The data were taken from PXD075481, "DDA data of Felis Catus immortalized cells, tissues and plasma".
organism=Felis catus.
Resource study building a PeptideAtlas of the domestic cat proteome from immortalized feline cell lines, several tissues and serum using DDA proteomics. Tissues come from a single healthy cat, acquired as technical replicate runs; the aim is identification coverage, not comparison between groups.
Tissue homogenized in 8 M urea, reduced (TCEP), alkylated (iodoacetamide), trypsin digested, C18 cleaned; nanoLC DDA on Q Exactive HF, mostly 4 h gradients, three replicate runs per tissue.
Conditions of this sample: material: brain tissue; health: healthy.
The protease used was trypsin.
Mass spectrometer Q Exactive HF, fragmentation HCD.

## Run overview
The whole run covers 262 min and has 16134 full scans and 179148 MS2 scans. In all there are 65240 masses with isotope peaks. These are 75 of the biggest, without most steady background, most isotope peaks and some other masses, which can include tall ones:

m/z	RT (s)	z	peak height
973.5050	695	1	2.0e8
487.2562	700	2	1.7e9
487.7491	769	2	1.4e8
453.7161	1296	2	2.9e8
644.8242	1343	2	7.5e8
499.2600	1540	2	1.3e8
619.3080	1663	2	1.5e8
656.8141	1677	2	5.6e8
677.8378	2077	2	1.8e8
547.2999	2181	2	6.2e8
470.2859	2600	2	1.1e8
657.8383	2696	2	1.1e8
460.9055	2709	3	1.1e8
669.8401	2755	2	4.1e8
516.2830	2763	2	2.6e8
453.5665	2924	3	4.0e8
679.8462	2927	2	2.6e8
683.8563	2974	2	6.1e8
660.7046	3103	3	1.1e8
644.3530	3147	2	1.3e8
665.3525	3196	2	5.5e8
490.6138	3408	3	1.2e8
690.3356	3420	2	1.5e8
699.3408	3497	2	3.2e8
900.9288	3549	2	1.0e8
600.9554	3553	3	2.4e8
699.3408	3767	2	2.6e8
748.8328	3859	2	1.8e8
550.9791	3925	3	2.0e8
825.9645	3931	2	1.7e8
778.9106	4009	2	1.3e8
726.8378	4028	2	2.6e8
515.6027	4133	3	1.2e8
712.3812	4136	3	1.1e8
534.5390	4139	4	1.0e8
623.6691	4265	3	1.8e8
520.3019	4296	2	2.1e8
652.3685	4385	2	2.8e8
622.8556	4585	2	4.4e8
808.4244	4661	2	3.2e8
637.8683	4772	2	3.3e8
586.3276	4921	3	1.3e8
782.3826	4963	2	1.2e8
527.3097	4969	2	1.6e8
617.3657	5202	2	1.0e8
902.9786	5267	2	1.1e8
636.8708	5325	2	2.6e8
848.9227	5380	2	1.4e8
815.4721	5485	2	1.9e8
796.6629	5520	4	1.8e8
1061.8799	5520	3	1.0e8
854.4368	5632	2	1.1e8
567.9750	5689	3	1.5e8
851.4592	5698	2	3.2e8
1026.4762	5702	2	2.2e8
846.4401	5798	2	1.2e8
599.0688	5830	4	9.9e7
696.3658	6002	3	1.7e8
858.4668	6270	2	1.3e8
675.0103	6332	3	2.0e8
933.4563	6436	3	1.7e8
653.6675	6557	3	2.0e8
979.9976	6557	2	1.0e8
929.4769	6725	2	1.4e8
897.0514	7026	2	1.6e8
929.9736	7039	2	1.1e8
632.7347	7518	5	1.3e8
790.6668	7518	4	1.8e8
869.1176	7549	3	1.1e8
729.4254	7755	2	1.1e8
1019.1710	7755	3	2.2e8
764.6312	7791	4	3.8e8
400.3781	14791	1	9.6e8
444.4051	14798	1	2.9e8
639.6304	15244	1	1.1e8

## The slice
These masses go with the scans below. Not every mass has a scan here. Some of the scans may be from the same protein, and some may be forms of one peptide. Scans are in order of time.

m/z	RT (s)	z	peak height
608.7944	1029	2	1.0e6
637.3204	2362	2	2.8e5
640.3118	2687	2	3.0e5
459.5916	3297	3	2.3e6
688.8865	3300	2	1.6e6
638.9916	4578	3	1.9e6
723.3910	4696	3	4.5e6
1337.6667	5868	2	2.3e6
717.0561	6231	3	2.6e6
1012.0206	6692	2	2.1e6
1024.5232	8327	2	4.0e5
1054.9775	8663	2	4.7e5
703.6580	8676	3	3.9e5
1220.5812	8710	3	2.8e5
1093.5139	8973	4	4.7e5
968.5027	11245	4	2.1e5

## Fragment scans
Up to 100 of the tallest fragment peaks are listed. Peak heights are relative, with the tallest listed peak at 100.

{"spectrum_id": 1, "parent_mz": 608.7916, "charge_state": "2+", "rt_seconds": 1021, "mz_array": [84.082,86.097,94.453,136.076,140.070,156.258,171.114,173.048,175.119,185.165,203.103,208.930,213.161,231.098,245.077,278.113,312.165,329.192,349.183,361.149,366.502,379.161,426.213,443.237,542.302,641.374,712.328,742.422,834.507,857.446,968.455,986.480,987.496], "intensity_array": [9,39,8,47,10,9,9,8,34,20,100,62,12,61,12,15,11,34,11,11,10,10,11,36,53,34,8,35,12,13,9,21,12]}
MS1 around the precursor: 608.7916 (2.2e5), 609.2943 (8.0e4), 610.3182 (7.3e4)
Peptide: TEEDTVVNPGR, probability 0.99
Protein: protein-tyrosine-phosphatase (PTPRZ1, A0ABI7W2L8)
Annotation:
m/z 175.119: y1
m/z 203.103: a2
m/z 231.098: b2
m/z 245.077: internal-ED
m/z 312.165: y3-NH3
m/z 329.192: y3
m/z 426.213: y4-NH3
m/z 443.237: y4
m/z 542.302: y5
m/z 641.374: y6
m/z 742.422: y7
m/z 857.446: y8
m/z 986.480: y9

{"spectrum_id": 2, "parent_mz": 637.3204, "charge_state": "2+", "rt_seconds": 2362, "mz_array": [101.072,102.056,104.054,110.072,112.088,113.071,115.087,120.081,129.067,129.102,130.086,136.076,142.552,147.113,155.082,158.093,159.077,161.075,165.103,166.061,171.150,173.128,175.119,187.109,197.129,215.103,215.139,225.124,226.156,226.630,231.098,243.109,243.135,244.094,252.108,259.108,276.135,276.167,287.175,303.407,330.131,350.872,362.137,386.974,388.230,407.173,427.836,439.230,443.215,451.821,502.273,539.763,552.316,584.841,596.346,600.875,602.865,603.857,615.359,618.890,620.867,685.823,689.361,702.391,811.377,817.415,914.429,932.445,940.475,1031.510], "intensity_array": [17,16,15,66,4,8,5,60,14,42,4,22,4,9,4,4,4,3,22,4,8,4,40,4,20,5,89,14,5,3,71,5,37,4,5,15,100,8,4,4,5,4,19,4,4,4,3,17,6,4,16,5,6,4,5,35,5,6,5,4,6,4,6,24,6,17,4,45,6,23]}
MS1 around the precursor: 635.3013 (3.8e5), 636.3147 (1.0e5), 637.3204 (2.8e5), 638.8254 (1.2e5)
Peptide: ELVDDSINNVR, probability 0.99
Protein: Protein-L-isoaspartate(D-aspartate) O-methyltransferase (PCMT1, A0ABI7XJ35)
Annotation:
m/z 102.056: a1
m/z 112.088: imm(R-NH3)
m/z 158.093: y1-NH3
m/z 175.119: y1
m/z 215.139: a2
m/z 225.124: b2-H2O
m/z 243.135: b2
m/z 330.131: internal-VDD
m/z 388.230: y3
m/z 443.215: internal-LVDD
m/z 502.273: y4
m/z 615.359: y5
m/z 702.391: y6
m/z 817.415: y7
m/z 914.429: y8-H2O
m/z 932.445: y8
m/z 1031.510: y9

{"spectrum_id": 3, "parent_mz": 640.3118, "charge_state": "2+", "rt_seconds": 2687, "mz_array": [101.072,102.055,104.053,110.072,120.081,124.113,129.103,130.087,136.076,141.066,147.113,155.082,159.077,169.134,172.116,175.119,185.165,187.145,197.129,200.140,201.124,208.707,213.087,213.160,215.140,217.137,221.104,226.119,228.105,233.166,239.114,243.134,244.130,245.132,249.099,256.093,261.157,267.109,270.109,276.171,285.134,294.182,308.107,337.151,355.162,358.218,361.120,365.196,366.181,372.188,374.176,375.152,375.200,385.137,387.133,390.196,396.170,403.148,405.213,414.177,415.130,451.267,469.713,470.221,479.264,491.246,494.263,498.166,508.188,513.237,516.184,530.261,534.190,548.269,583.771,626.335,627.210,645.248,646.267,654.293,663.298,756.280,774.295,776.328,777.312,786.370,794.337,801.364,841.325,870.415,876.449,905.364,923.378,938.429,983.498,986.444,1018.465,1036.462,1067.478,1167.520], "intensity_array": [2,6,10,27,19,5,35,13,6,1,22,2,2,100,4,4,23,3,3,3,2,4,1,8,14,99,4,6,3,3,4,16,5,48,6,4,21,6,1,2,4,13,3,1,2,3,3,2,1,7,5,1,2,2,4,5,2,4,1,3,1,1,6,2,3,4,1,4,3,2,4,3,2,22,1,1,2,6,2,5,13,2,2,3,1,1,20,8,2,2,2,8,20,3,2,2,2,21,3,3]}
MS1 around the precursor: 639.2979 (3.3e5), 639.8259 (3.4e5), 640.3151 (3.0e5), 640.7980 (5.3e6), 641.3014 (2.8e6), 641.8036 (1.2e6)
Peptide: LVEHFC(cam)AEFK, probability 0.99
Protein: Heat shock protein 105 kDa (HSPA4L, A0ABI7YDM2)
Annotation:
m/z 102.055: imm(E)
m/z 110.072: imm(H)
m/z 120.081: imm(F)
m/z 129.103: y1-H2O
m/z 130.087: y1-NH3
m/z 147.113: y1
m/z 185.165: a2
m/z 213.160: b2
m/z 276.171: y2-H2O
m/z 294.182: y2
m/z 405.213: y3-H2O
m/z 451.267: a4
m/z 469.713: y7++
m/z 479.264: b4
m/z 494.263: y4
m/z 583.771: y9++
m/z 626.335: b5
m/z 654.293: y5
m/z 786.370: b6
m/z 801.364: y6
m/z 938.429: y7
m/z 986.444: b8
m/z 1067.478: y8
Likely also present: LMIEMDGTENK (2+), giving b2 245.132, y2 261.157, b3 358.218, y4 491.246, y5 548.269, y6 663.298, y7 794.337, y8 923.378, y9 1036.462

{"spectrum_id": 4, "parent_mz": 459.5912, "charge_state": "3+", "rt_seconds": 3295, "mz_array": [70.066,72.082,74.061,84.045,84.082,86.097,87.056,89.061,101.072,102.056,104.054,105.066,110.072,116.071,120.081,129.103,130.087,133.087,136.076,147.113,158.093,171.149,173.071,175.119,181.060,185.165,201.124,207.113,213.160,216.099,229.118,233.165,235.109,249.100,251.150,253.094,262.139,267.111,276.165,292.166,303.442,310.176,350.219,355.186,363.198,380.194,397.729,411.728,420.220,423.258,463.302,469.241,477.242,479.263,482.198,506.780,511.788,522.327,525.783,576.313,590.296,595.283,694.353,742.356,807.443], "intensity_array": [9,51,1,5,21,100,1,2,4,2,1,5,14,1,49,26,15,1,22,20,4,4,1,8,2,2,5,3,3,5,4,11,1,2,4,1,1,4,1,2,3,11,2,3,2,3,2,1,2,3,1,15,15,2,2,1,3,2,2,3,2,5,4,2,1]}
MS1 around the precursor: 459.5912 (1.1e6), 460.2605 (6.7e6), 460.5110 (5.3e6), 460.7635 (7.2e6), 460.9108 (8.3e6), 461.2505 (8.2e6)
Peptide: LFSQEHLVIYK, probability 0.95
Protein: Nudix hydrolase domain-containing protein (NUDT9, A0ABI7YR93)
Annotation:
m/z 72.082: imm(V)
m/z 74.061: y1++
m/z 84.045: imm(E-H2O)
m/z 84.082: imm(K-NH3)
m/z 86.097: imm(L/I)
m/z 101.072: imm(Q)
m/z 102.056: imm(E)
m/z 110.072: imm(H)
m/z 120.081: imm(F)
m/z 129.103: y1-H2O
m/z 130.087: y1-NH3
m/z 136.076: imm(Y)
m/z 147.113: y1
m/z 185.165: internal-LV-CO
m/z 207.113: internal-FS-CO
m/z 213.160: internal-LV
m/z 216.099: internal-SQ
m/z 233.165: a2
m/z 235.109: internal-FS
m/z 249.100: internal-EH-H2O
m/z 251.150: internal-HL
m/z 267.111: internal-EH
m/z 292.166: y2-H2O
m/z 310.176: y2
m/z 350.219: internal-HLV
m/z 380.194: internal-EHL
m/z 423.258: y3
m/z 463.302: internal-HLVI
m/z 469.241: b8-NH3++
m/z 479.263: internal-EHLV
m/z 482.198: internal-SQEH
m/z 506.780: y8-NH3++
m/z 522.327: y4
m/z 525.783: b9-NH3++
m/z 742.356: b6

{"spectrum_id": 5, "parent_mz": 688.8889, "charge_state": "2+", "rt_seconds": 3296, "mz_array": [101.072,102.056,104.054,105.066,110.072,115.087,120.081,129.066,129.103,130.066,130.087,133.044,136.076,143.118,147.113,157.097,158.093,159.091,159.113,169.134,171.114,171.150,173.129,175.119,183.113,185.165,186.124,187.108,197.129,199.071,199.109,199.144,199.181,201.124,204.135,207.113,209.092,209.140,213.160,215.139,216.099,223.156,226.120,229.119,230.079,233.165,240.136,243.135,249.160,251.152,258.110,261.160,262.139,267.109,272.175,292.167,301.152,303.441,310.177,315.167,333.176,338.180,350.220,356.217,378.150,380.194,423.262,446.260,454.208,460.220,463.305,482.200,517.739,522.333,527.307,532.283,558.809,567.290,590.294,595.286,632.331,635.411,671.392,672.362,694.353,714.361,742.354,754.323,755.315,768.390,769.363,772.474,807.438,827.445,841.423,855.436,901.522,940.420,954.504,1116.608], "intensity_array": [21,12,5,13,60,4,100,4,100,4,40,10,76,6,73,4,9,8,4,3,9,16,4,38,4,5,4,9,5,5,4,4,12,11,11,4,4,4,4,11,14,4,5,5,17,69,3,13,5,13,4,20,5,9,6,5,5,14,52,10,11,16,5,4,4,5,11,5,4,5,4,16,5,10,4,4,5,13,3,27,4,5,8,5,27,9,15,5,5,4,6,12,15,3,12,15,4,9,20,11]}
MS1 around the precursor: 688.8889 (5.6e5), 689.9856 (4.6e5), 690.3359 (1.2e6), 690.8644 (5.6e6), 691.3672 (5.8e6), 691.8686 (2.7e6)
The same neutral mass as scan 4, at another charge and at about the same time. Recurring here: that scan's b6, y1, y2, y3 and y4.
Peptide: LFSQEHLVIYK, probability 0.99
Protein: Nudix hydrolase domain-containing protein (NUDT9, A0ABI7YR93)
Annotation:
m/z 101.072: imm(Q)
m/z 102.056: imm(E)
m/z 110.072: imm(H)
m/z 120.081: imm(F)
m/z 129.103: y1-H2O
m/z 130.087: y1-NH3
m/z 136.076: imm(Y)
m/z 147.113: y1
m/z 185.165: internal-LV-CO
m/z 213.160: internal-LV
m/z 216.099: internal-SQ
m/z 223.156: internal-HL-CO
m/z 233.165: a2
m/z 251.152: internal-HL
m/z 258.110: internal-QE
m/z 261.160: b2
m/z 267.109: internal-EH
m/z 292.167: y2-H2O
m/z 310.177: y2
m/z 350.220: internal-HLV
m/z 380.194: internal-EHL
m/z 423.262: y3
m/z 463.305: internal-HLVI
m/z 482.200: internal-SQEH
m/z 522.333: y4
m/z 558.809: y9++
m/z 635.411: y5
m/z 714.361: a6
m/z 742.354: b6
m/z 772.474: y6
m/z 827.445: a7
m/z 855.436: b7
m/z 901.522: y7
m/z 954.504: b8
m/z 1116.608: y9

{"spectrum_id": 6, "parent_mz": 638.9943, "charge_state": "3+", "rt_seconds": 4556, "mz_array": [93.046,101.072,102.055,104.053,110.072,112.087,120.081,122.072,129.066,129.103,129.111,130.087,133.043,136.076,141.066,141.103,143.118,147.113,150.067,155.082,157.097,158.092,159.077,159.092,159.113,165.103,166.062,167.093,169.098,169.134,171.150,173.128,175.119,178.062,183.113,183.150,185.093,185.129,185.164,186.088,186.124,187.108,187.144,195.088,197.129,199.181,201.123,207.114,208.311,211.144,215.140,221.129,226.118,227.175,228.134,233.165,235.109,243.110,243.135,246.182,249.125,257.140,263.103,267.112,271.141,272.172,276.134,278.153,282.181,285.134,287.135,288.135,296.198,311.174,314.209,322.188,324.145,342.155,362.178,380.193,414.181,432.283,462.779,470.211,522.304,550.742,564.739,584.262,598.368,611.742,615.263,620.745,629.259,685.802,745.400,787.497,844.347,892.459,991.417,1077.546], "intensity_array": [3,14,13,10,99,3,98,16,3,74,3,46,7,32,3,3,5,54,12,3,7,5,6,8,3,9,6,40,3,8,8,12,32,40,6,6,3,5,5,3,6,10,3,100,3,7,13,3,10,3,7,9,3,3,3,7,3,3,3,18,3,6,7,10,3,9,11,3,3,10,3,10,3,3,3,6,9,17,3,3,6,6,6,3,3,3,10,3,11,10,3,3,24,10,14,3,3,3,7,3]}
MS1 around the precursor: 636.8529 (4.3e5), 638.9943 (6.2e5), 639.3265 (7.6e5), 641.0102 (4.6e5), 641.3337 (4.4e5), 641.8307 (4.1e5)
Peptide: GHFQNMEFHELISVVK, probability 0.99
Protein: RB binding protein 9, serine hydrolase (RBBP9, A0ABI7VWF2)
Annotation:
m/z 101.072: imm(Q)
m/z 102.055: imm(E)
m/z 104.053: imm(M)
m/z 110.072: imm(H)
m/z 120.081: imm(F)
m/z 129.103: y1-H2O
m/z 130.087: y1-NH3
m/z 147.113: y1
m/z 159.113: internal-SV-CO
m/z 167.093: a2
m/z 169.098: internal-SV-H2O
m/z 173.128: y3++
m/z 183.113: internal-IS-H2O
m/z 187.108: internal-SV
m/z 195.088: b2
m/z 199.181: internal-LI-CO
m/z 201.123: internal-IS
m/z 215.140: internal-EL-CO
m/z 227.175: internal-LI
m/z 243.110: internal-QN
m/z 243.135: internal-EL
m/z 246.182: y2
m/z 257.140: internal-HF-CO
m/z 276.134: internal-FQ
m/z 285.134: internal-HF
m/z 296.198: internal-LIS-H2O
m/z 314.209: internal-LIS
m/z 324.145: b3-H2O
m/z 342.155: b3
m/z 380.193: internal-HEL
m/z 414.181: internal-EFH
m/z 432.283: y4
m/z 462.779: y8++
m/z 470.211: b4
m/z 564.739: b9++
m/z 584.262: b5
m/z 620.745: b10-NH3++
m/z 629.259: b10++
m/z 685.802: b11++
m/z 787.497: y7
m/z 844.347: b7
m/z 991.417: b8

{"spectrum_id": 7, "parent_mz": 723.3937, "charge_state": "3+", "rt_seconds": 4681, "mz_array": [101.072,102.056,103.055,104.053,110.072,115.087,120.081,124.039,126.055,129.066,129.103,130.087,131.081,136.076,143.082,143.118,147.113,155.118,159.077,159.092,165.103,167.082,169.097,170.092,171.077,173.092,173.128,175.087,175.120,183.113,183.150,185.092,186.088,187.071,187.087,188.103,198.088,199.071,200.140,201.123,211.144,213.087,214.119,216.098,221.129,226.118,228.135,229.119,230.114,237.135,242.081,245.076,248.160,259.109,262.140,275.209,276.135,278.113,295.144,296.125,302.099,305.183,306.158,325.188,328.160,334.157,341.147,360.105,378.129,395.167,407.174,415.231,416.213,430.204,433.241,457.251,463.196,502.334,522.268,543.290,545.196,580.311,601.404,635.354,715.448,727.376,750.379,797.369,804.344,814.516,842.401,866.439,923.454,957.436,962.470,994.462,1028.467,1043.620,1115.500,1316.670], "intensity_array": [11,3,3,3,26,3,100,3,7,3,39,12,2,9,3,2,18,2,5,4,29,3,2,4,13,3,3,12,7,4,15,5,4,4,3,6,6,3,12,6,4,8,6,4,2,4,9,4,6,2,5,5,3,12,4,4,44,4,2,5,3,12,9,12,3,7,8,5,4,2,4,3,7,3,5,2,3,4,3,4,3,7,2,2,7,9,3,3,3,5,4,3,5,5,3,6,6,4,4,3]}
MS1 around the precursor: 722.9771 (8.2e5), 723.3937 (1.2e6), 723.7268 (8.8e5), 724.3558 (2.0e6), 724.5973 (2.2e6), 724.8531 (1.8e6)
Peptide: QSPINIDEDLTQVNVNLKK, probability 0.90
Protein: protein-tyrosine-phosphatase (PTPRZ1, A0ABI7W2L8)
Annotation:
m/z 101.072: a1
m/z 102.056: imm(E)
m/z 129.103: y1-H2O
m/z 130.087: y1-NH3
m/z 147.113: y1
m/z 188.103: a2
m/z 198.088: b2-H2O
m/z 199.071: b2-NH3
m/z 216.098: b2
m/z 275.209: y2
m/z 295.144: b3-H2O
m/z 296.125: b3-NH3
m/z 502.334: y4
m/z 522.268: b5-H2O
m/z 601.404: y5
m/z 635.354: b6-H2O
m/z 715.448: y6
m/z 750.379: b7-H2O
m/z 814.516: y7
m/z 1043.620: y9

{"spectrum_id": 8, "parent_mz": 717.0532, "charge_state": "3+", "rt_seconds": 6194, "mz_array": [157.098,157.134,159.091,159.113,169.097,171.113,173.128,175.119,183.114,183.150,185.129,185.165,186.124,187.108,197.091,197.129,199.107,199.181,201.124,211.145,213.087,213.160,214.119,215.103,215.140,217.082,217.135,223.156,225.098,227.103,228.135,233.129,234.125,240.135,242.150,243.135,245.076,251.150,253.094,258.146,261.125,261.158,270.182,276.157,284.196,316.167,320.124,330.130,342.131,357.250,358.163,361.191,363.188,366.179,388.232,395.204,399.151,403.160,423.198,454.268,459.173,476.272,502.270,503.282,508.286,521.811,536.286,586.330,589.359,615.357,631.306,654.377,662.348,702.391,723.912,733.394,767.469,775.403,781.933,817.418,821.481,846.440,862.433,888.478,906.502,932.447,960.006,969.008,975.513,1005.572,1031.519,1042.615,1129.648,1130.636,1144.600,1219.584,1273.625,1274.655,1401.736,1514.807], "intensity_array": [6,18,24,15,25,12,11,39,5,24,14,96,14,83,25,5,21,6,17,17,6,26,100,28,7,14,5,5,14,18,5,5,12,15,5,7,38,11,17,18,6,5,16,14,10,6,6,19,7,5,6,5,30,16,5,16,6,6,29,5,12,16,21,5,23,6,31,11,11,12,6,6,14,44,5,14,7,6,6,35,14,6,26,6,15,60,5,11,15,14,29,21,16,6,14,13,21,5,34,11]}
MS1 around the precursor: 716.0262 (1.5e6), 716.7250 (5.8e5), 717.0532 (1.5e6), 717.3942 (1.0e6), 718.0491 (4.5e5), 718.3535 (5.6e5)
Relative to scan 2, the neutral mass is about 875.51 Da heavier. Recurring here: scan 2's y1, y3, y4, y5, y6, y7, y8 and y9.
Peptide: VIGIDHIKELVDDSINNVR, probability 0.99
Protein: Protein-L-isoaspartate(D-aspartate) O-methyltransferase (PCMT1, A0ABI7XJ35)
Annotation:
m/z 175.119: y1
m/z 185.165: a2
m/z 213.160: b2
m/z 270.182: b3
m/z 284.196: internal-IGI
m/z 330.130: internal-VDD
m/z 366.179: internal-IDH
m/z 388.232: y3
m/z 423.198: internal-GIDH
m/z 502.270: y4
m/z 508.286: internal-HIKE
m/z 615.357: y5
m/z 702.391: y6
m/z 817.418: y7
m/z 932.447: y8
m/z 960.006: y17-H2O++
m/z 969.008: y17++
m/z 1005.572: b9
m/z 1031.519: y9
m/z 1144.600: y10
m/z 1273.625: y11
m/z 1401.736: y12
m/z 1514.807: y13

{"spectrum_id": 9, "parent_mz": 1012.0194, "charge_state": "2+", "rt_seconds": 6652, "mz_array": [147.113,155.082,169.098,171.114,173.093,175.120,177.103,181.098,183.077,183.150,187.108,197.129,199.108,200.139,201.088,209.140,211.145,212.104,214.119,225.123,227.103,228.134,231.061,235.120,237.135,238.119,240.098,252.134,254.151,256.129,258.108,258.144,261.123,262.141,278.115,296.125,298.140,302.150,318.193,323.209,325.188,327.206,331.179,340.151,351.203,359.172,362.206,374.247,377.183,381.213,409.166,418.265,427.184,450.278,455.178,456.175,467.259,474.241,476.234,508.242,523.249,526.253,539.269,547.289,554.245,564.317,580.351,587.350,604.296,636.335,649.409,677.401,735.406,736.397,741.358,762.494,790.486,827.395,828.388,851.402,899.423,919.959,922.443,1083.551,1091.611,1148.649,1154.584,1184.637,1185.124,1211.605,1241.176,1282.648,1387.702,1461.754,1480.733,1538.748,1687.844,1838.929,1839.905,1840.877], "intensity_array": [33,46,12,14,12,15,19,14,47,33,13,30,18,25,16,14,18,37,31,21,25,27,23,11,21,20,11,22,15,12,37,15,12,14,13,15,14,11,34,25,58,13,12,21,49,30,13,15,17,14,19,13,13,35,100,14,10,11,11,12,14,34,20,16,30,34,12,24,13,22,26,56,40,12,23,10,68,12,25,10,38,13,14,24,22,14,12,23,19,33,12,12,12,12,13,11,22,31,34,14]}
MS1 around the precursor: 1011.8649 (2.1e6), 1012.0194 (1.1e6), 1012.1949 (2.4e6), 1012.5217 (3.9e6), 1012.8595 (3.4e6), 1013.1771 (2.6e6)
Peptide: (pyro)-QSPINIDEDLTQVNVNLK, probability 0.90
Protein: protein-tyrosine-phosphatase (PTPRZ1, A0ABI7W2L8)
Annotation:
m/z 147.113: y1
m/z 278.115: b3-H2O
m/z 296.125: b3
m/z 523.249: b5
m/z 587.350: y5
m/z 636.335: b6
m/z 1387.702: y12

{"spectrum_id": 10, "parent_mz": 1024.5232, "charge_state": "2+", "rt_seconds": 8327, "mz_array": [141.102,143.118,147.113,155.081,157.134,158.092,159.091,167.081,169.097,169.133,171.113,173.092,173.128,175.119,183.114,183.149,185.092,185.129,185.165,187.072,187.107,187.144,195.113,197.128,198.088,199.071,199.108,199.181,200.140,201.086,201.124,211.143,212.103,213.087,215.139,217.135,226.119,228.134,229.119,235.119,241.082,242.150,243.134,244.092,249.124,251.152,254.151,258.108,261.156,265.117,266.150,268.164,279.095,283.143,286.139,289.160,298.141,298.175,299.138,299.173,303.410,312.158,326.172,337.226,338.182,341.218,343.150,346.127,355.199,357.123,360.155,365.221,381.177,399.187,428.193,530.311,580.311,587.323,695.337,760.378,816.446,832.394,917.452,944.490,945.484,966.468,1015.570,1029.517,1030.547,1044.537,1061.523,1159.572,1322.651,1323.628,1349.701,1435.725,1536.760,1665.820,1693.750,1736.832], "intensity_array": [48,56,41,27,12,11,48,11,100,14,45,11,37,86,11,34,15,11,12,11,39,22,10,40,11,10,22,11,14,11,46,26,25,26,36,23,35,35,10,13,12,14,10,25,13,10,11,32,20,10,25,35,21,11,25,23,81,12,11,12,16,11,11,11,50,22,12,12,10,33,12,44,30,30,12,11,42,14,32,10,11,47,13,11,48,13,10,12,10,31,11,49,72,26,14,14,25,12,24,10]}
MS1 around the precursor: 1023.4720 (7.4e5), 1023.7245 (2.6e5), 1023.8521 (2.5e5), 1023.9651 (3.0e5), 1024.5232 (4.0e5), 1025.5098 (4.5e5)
Peptide: DVPAETLYDVLHDIEYR, probability 0.99
Protein: START domain-containing protein (STARD10, A0ABI7ZHJ0)
Annotation:
m/z 158.092: y1-NH3
m/z 175.119: y1
m/z 187.107: a2
m/z 268.164: internal-VPA
m/z 298.141: internal-PAE
m/z 312.158: b3
m/z 338.182: y2
m/z 399.187: internal-PAET
m/z 580.311: y4
m/z 695.337: y5
m/z 760.378: y12-NH3++
m/z 832.394: y6
m/z 917.452: y15++
m/z 945.484: y7
m/z 1044.537: y8
m/z 1159.572: y9
m/z 1322.651: y10
m/z 1435.725: y11
m/z 1536.760: y12
m/z 1665.820: y13
m/z 1736.832: y14

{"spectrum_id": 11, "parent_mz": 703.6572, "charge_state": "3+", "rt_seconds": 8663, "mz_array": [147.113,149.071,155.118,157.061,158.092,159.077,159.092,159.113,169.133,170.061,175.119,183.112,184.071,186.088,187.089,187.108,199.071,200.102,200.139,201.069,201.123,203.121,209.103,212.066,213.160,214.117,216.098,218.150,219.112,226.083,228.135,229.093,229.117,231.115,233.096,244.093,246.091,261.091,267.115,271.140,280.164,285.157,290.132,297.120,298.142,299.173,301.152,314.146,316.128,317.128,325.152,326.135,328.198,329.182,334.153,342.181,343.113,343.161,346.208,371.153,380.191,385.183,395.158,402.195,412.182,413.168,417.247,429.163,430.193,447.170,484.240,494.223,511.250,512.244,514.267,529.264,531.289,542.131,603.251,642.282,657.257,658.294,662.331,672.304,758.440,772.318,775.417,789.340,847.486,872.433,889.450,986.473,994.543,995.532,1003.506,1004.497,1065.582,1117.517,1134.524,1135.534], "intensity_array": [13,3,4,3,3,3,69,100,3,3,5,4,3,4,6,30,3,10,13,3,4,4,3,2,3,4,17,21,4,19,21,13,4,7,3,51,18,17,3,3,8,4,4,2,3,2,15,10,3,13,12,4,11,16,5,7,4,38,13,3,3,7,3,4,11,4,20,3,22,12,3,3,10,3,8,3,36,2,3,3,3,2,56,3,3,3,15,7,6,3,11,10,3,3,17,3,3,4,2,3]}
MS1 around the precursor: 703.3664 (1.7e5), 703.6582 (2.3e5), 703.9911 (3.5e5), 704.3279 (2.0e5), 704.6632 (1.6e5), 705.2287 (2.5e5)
Peptide: SVNEVMEWMNNLMNAQAK, probability 0.99
Protein: Heat shock protein 105 kDa (HSPA4L, A0ABI7YDM2)
Annotation:
m/z 147.113: y1
m/z 158.092: internal-NA-CO
m/z 159.092: imm(W)
m/z 159.113: a2
m/z 186.088: internal-NA
m/z 187.108: b2
m/z 200.102: internal-AQ
m/z 200.139: y2-H2O
m/z 201.123: y2-NH3
m/z 203.121: internal-VM-CO
m/z 214.117: internal-VN
m/z 216.098: internal-NE-CO
m/z 218.150: y2
m/z 226.083: internal-NE-H2O
m/z 228.135: internal-NL
m/z 229.093: internal-NN
m/z 229.117: internal-EV
m/z 231.115: internal-VM
m/z 233.096: internal-ME-CO
m/z 244.093: internal-NE
m/z 246.091: internal-MN
m/z 261.091: internal-ME
m/z 271.140: internal-AQA
m/z 301.152: b3
m/z 314.146: internal-NAQ
m/z 316.128: internal-EW
m/z 317.128: internal-MNA
m/z 325.152: internal-VNE-H2O
m/z 328.198: y3-H2O
m/z 329.182: y3-NH3
m/z 343.161: internal-VNE
m/z 346.208: y3
m/z 385.183: internal-NAQA
m/z 412.182: b4-H2O
m/z 413.168: b4-NH3
m/z 417.247: y4
m/z 429.163: internal-MEW-H2O
m/z 430.193: b4
m/z 447.170: internal-MEW
m/z 511.250: b5-H2O
m/z 514.267: y5-NH3
m/z 529.264: b5
m/z 531.289: y5
m/z 662.331: y6
m/z 772.318: b7-NH3
m/z 775.417: y7
m/z 789.340: b7
m/z 872.433: y8-NH3
m/z 889.450: y8
m/z 986.473: y9-NH3
m/z 1003.506: y9
m/z 1117.517: y10-NH3

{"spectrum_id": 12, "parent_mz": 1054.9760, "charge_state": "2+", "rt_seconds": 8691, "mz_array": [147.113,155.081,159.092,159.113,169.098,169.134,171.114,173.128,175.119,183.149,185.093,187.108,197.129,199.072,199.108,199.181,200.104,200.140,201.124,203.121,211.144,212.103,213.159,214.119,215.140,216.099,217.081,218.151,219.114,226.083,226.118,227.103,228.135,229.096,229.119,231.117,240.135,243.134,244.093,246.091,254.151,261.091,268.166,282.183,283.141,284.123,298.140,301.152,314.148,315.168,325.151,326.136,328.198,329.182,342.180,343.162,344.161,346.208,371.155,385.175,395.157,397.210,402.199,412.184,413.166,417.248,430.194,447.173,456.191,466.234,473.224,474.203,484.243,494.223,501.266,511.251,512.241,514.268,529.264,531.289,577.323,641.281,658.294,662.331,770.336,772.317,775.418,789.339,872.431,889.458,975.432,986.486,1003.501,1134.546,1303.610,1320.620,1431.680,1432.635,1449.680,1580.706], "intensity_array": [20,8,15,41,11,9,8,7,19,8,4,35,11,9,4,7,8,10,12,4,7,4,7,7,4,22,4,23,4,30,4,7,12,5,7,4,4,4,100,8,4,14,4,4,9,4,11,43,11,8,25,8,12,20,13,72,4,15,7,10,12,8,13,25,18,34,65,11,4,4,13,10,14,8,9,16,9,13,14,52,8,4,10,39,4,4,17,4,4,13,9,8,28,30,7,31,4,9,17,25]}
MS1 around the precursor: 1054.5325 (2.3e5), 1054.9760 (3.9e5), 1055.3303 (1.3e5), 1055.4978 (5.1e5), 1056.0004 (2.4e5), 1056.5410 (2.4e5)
The same neutral mass as scan 11, at another charge and at about the same time. Shared peaks include scan 11's y2, y3, y4, y5, y6, y7, y8 and y9.
Peptide: SVNEVMEWMNNLMNAQAK, probability 0.99
Protein: Heat shock protein 105 kDa (HSPA4L, A0ABI7YDM2)
Annotation:
m/z 147.113: y1
m/z 159.092: imm(W)
m/z 159.113: a2
m/z 169.098: b2-H2O
m/z 187.108: b2
m/z 200.104: internal-AQ
m/z 200.140: y2-H2O
m/z 201.124: y2-NH3
m/z 203.121: internal-VM-CO
m/z 214.119: internal-VN
m/z 216.099: internal-NE-CO
m/z 218.151: y2
m/z 226.083: internal-NE-H2O
m/z 228.135: internal-NL
m/z 229.119: internal-EV
m/z 231.117: internal-VM
m/z 244.093: internal-NE
m/z 246.091: internal-MN
m/z 261.091: internal-ME
m/z 283.141: b3-H2O
m/z 284.123: b3-NH3
m/z 301.152: b3
m/z 314.148: internal-NAQ
m/z 325.151: internal-VNE-H2O
m/z 328.198: y3-H2O
m/z 329.182: y3-NH3
m/z 342.180: internal-NNL
m/z 343.162: internal-VNE
m/z 346.208: y3
m/z 402.199: a4
m/z 412.184: b4-H2O
m/z 413.166: b4-NH3
m/z 417.248: y4
m/z 430.194: b4
m/z 447.173: internal-MEW
m/z 474.203: internal-NEVM
m/z 501.266: a5
m/z 511.251: b5-H2O
m/z 512.241: b5-NH3
m/z 514.268: y5-NH3
m/z 529.264: b5
m/z 531.289: y5
m/z 662.331: y6
m/z 772.317: b7-NH3
m/z 775.418: y7
m/z 789.339: b7
m/z 872.431: y8-NH3
m/z 889.458: y8
m/z 975.432: b8
m/z 986.486: y9-NH3
m/z 1003.501: y9
m/z 1134.546: y10
m/z 1303.610: y11-NH3
m/z 1320.620: y11
m/z 1432.635: y12-NH3
m/z 1449.680: y12
m/z 1580.706: y13

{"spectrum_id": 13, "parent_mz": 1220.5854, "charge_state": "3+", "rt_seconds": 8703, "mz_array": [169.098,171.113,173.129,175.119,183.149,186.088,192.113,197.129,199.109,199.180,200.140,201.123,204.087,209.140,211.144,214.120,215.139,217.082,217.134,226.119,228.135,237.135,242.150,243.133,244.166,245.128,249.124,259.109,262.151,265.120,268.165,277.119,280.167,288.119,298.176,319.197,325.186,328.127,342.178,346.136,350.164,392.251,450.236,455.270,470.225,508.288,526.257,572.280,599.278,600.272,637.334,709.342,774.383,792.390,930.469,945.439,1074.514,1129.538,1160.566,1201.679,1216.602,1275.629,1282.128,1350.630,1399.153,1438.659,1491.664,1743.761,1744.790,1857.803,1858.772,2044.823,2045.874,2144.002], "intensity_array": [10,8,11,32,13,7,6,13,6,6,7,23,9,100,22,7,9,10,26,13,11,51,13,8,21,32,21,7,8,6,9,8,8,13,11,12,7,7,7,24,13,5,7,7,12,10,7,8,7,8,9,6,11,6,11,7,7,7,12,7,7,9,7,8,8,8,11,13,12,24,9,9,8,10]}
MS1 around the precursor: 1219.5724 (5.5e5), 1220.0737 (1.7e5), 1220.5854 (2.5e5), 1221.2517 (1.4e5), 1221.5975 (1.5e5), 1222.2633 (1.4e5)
Peptide: EFSITDAVPFPISLVWNHDSEDTEGVHEVFSR, probability 0.90
Protein: Heat shock protein 105 kDa (HSPA4L, A0ABI7YDM2)
Annotation:
m/z 175.119: y1
m/z 245.128: y2-NH3
m/z 249.124: a2
m/z 259.109: b2-H2O
m/z 262.151: y2
m/z 268.165: internal-AVP
m/z 277.119: b2
m/z 280.167: internal-PIS-H2O
m/z 288.119: internal-TDA
m/z 298.176: internal-PIS
m/z 342.178: internal-PFP
m/z 346.136: b3-H2O
m/z 508.288: y4
m/z 572.280: y10-NH3++
m/z 637.334: y5
m/z 774.383: y6
m/z 930.469: y8
m/z 1160.566: y10
m/z 1350.630: y23++
m/z 1399.153: y24++
m/z 1491.664: y13
m/z 1743.761: y15
m/z 1857.803: y16

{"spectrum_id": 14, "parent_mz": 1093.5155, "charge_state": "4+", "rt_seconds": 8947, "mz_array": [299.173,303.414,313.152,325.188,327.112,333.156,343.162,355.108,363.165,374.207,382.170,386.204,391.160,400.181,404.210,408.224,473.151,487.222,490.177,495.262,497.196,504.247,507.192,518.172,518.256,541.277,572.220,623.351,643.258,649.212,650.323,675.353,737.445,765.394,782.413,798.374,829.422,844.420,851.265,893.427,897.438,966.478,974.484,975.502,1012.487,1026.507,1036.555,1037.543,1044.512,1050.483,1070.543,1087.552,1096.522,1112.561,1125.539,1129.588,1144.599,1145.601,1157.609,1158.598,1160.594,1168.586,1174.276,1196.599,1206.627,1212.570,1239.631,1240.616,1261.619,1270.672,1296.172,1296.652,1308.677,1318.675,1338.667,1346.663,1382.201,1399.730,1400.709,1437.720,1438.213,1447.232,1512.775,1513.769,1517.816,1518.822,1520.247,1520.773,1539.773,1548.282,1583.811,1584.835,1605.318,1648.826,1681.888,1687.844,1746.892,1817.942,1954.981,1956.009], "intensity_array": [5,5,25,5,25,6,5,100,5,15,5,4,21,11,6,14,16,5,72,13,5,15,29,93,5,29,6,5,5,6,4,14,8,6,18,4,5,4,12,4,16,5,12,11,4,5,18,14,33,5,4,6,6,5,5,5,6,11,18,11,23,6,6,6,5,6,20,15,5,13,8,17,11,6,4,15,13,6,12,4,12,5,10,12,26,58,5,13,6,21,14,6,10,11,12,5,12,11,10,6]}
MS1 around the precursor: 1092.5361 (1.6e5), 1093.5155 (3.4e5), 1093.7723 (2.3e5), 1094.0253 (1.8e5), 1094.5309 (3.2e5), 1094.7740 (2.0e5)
Peptide: C(cam)N(-nh3)PYMDSPQSIGFQATISAPHMHAYALELLFDQLHEGAK, probability 0.65
Protein: Protein-L-isoaspartate(D-aspartate) O-methyltransferase (PCMT1, A0ABI7XJ35), if the peptide is right
Annotation:
m/z 313.152: internal-SPQ
m/z 327.112: a3
m/z 333.156: internal-GFQ
m/z 355.108: b3
m/z 386.204: y4-H2O
m/z 391.160: internal-FDQ
m/z 400.181: internal-SPQS
m/z 404.210: y4
m/z 490.177: a4
m/z 504.247: internal-LFDQ
m/z 507.192: internal-PYMD
m/z 518.172: b4
m/z 541.277: y5
m/z 649.212: b5
m/z 765.394: y7-NH3
m/z 782.413: y7
m/z 851.265: b7
m/z 897.438: y8
m/z 1026.507: y9-H2O
m/z 1044.512: y9
m/z 1157.609: y10
m/z 1160.594: y20++
m/z 1174.276: y32+++
m/z 1239.631: y22++
m/z 1270.672: y11
m/z 1296.172: y23++
m/z 1346.663: y24++
m/z 1382.201: y25++
m/z 1399.730: y12
m/z 1437.720: y26-NH3++
m/z 1438.213: y26-NH3++ M+1
m/z 1539.773: y28-NH3++
m/z 1548.282: y28++
m/z 1746.892: y15
m/z 1817.942: y16
m/z 1954.981: y17

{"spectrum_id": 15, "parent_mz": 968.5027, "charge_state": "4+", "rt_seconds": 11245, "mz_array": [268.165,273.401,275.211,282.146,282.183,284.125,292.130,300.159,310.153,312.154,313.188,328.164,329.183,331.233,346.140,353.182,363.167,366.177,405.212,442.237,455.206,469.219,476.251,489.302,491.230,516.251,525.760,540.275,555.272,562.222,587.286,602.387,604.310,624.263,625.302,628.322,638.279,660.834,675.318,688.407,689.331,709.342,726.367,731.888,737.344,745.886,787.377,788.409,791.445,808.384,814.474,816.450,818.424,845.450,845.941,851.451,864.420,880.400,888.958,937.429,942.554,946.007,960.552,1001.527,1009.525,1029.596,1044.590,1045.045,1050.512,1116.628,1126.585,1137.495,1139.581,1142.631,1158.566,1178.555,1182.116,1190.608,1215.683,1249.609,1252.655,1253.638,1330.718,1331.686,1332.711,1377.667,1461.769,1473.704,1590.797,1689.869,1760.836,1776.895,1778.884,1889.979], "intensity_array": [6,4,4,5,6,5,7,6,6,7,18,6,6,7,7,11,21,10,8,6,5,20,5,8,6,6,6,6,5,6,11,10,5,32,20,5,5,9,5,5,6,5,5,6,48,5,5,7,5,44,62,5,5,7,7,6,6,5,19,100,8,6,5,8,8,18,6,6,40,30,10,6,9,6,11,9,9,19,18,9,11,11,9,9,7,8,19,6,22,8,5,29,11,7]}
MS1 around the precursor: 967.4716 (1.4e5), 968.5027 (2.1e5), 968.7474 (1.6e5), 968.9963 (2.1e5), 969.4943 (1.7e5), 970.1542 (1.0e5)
Peptide: not identified

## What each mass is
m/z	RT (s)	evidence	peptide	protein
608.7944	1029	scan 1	TEEDTVVNPGR	PTPRZ1
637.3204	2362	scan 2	ELVDDSINNVR	PCMT1
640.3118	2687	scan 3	LVEHFC(cam)AEFK	HSPA4L
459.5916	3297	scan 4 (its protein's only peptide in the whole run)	LFSQEHLVIYK	NUDT9 (rests on one peptide)
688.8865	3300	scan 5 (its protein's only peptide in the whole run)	LFSQEHLVIYK	NUDT9 (rests on one peptide)
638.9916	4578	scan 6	GHFQNMEFHELISVVK	RBBP9
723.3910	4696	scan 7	QSPINIDEDLTQVNVNLKK	PTPRZ1
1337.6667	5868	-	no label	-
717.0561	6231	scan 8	VIGIDHIKELVDDSINNVR	PCMT1
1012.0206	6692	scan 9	(pyro)-QSPINIDEDLTQVNVNLK	PTPRZ1
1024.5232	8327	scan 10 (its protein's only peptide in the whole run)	DVPAETLYDVLHDIEYR	STARD10 (rests on one peptide)
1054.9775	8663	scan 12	SVNEVMEWMNNLMNAQAK	HSPA4L
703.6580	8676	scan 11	SVNEVMEWMNNLMNAQAK	HSPA4L
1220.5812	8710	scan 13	EFSITDAVPFPISLVWNHDSEDTEGVHEVFSR	HSPA4L
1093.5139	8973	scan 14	C(cam)N(-nh3)PYMDSPQSIGFQATISAPHMHAYALELLFDQLHEGAK (uncertain)	PCMT1, if the peptide is right
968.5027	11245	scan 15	no label	-

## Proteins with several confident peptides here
- Scans 1, 7 and 9: 3 peptides of protein-tyrosine-phosphatase (PTPRZ1, A0ABI7W2L8). These scans cover residues 133-151 and 509-519 of its 2349 residues.
- Scans 2 and 8: 2 peptides of Protein-L-isoaspartate(D-aspartate) O-methyltransferase (PCMT1, A0ABI7XJ35). These scans cover residues 164-182 of its 334 residues. Scan 14 may belong here too.
- Scans 3, 11, 12 and 13: 3 peptides of Heat shock protein 105 kDa (HSPA4L, A0ABI7YDM2). These scans cover residues 240-249, 391-422 and 755-772 of its 859 residues.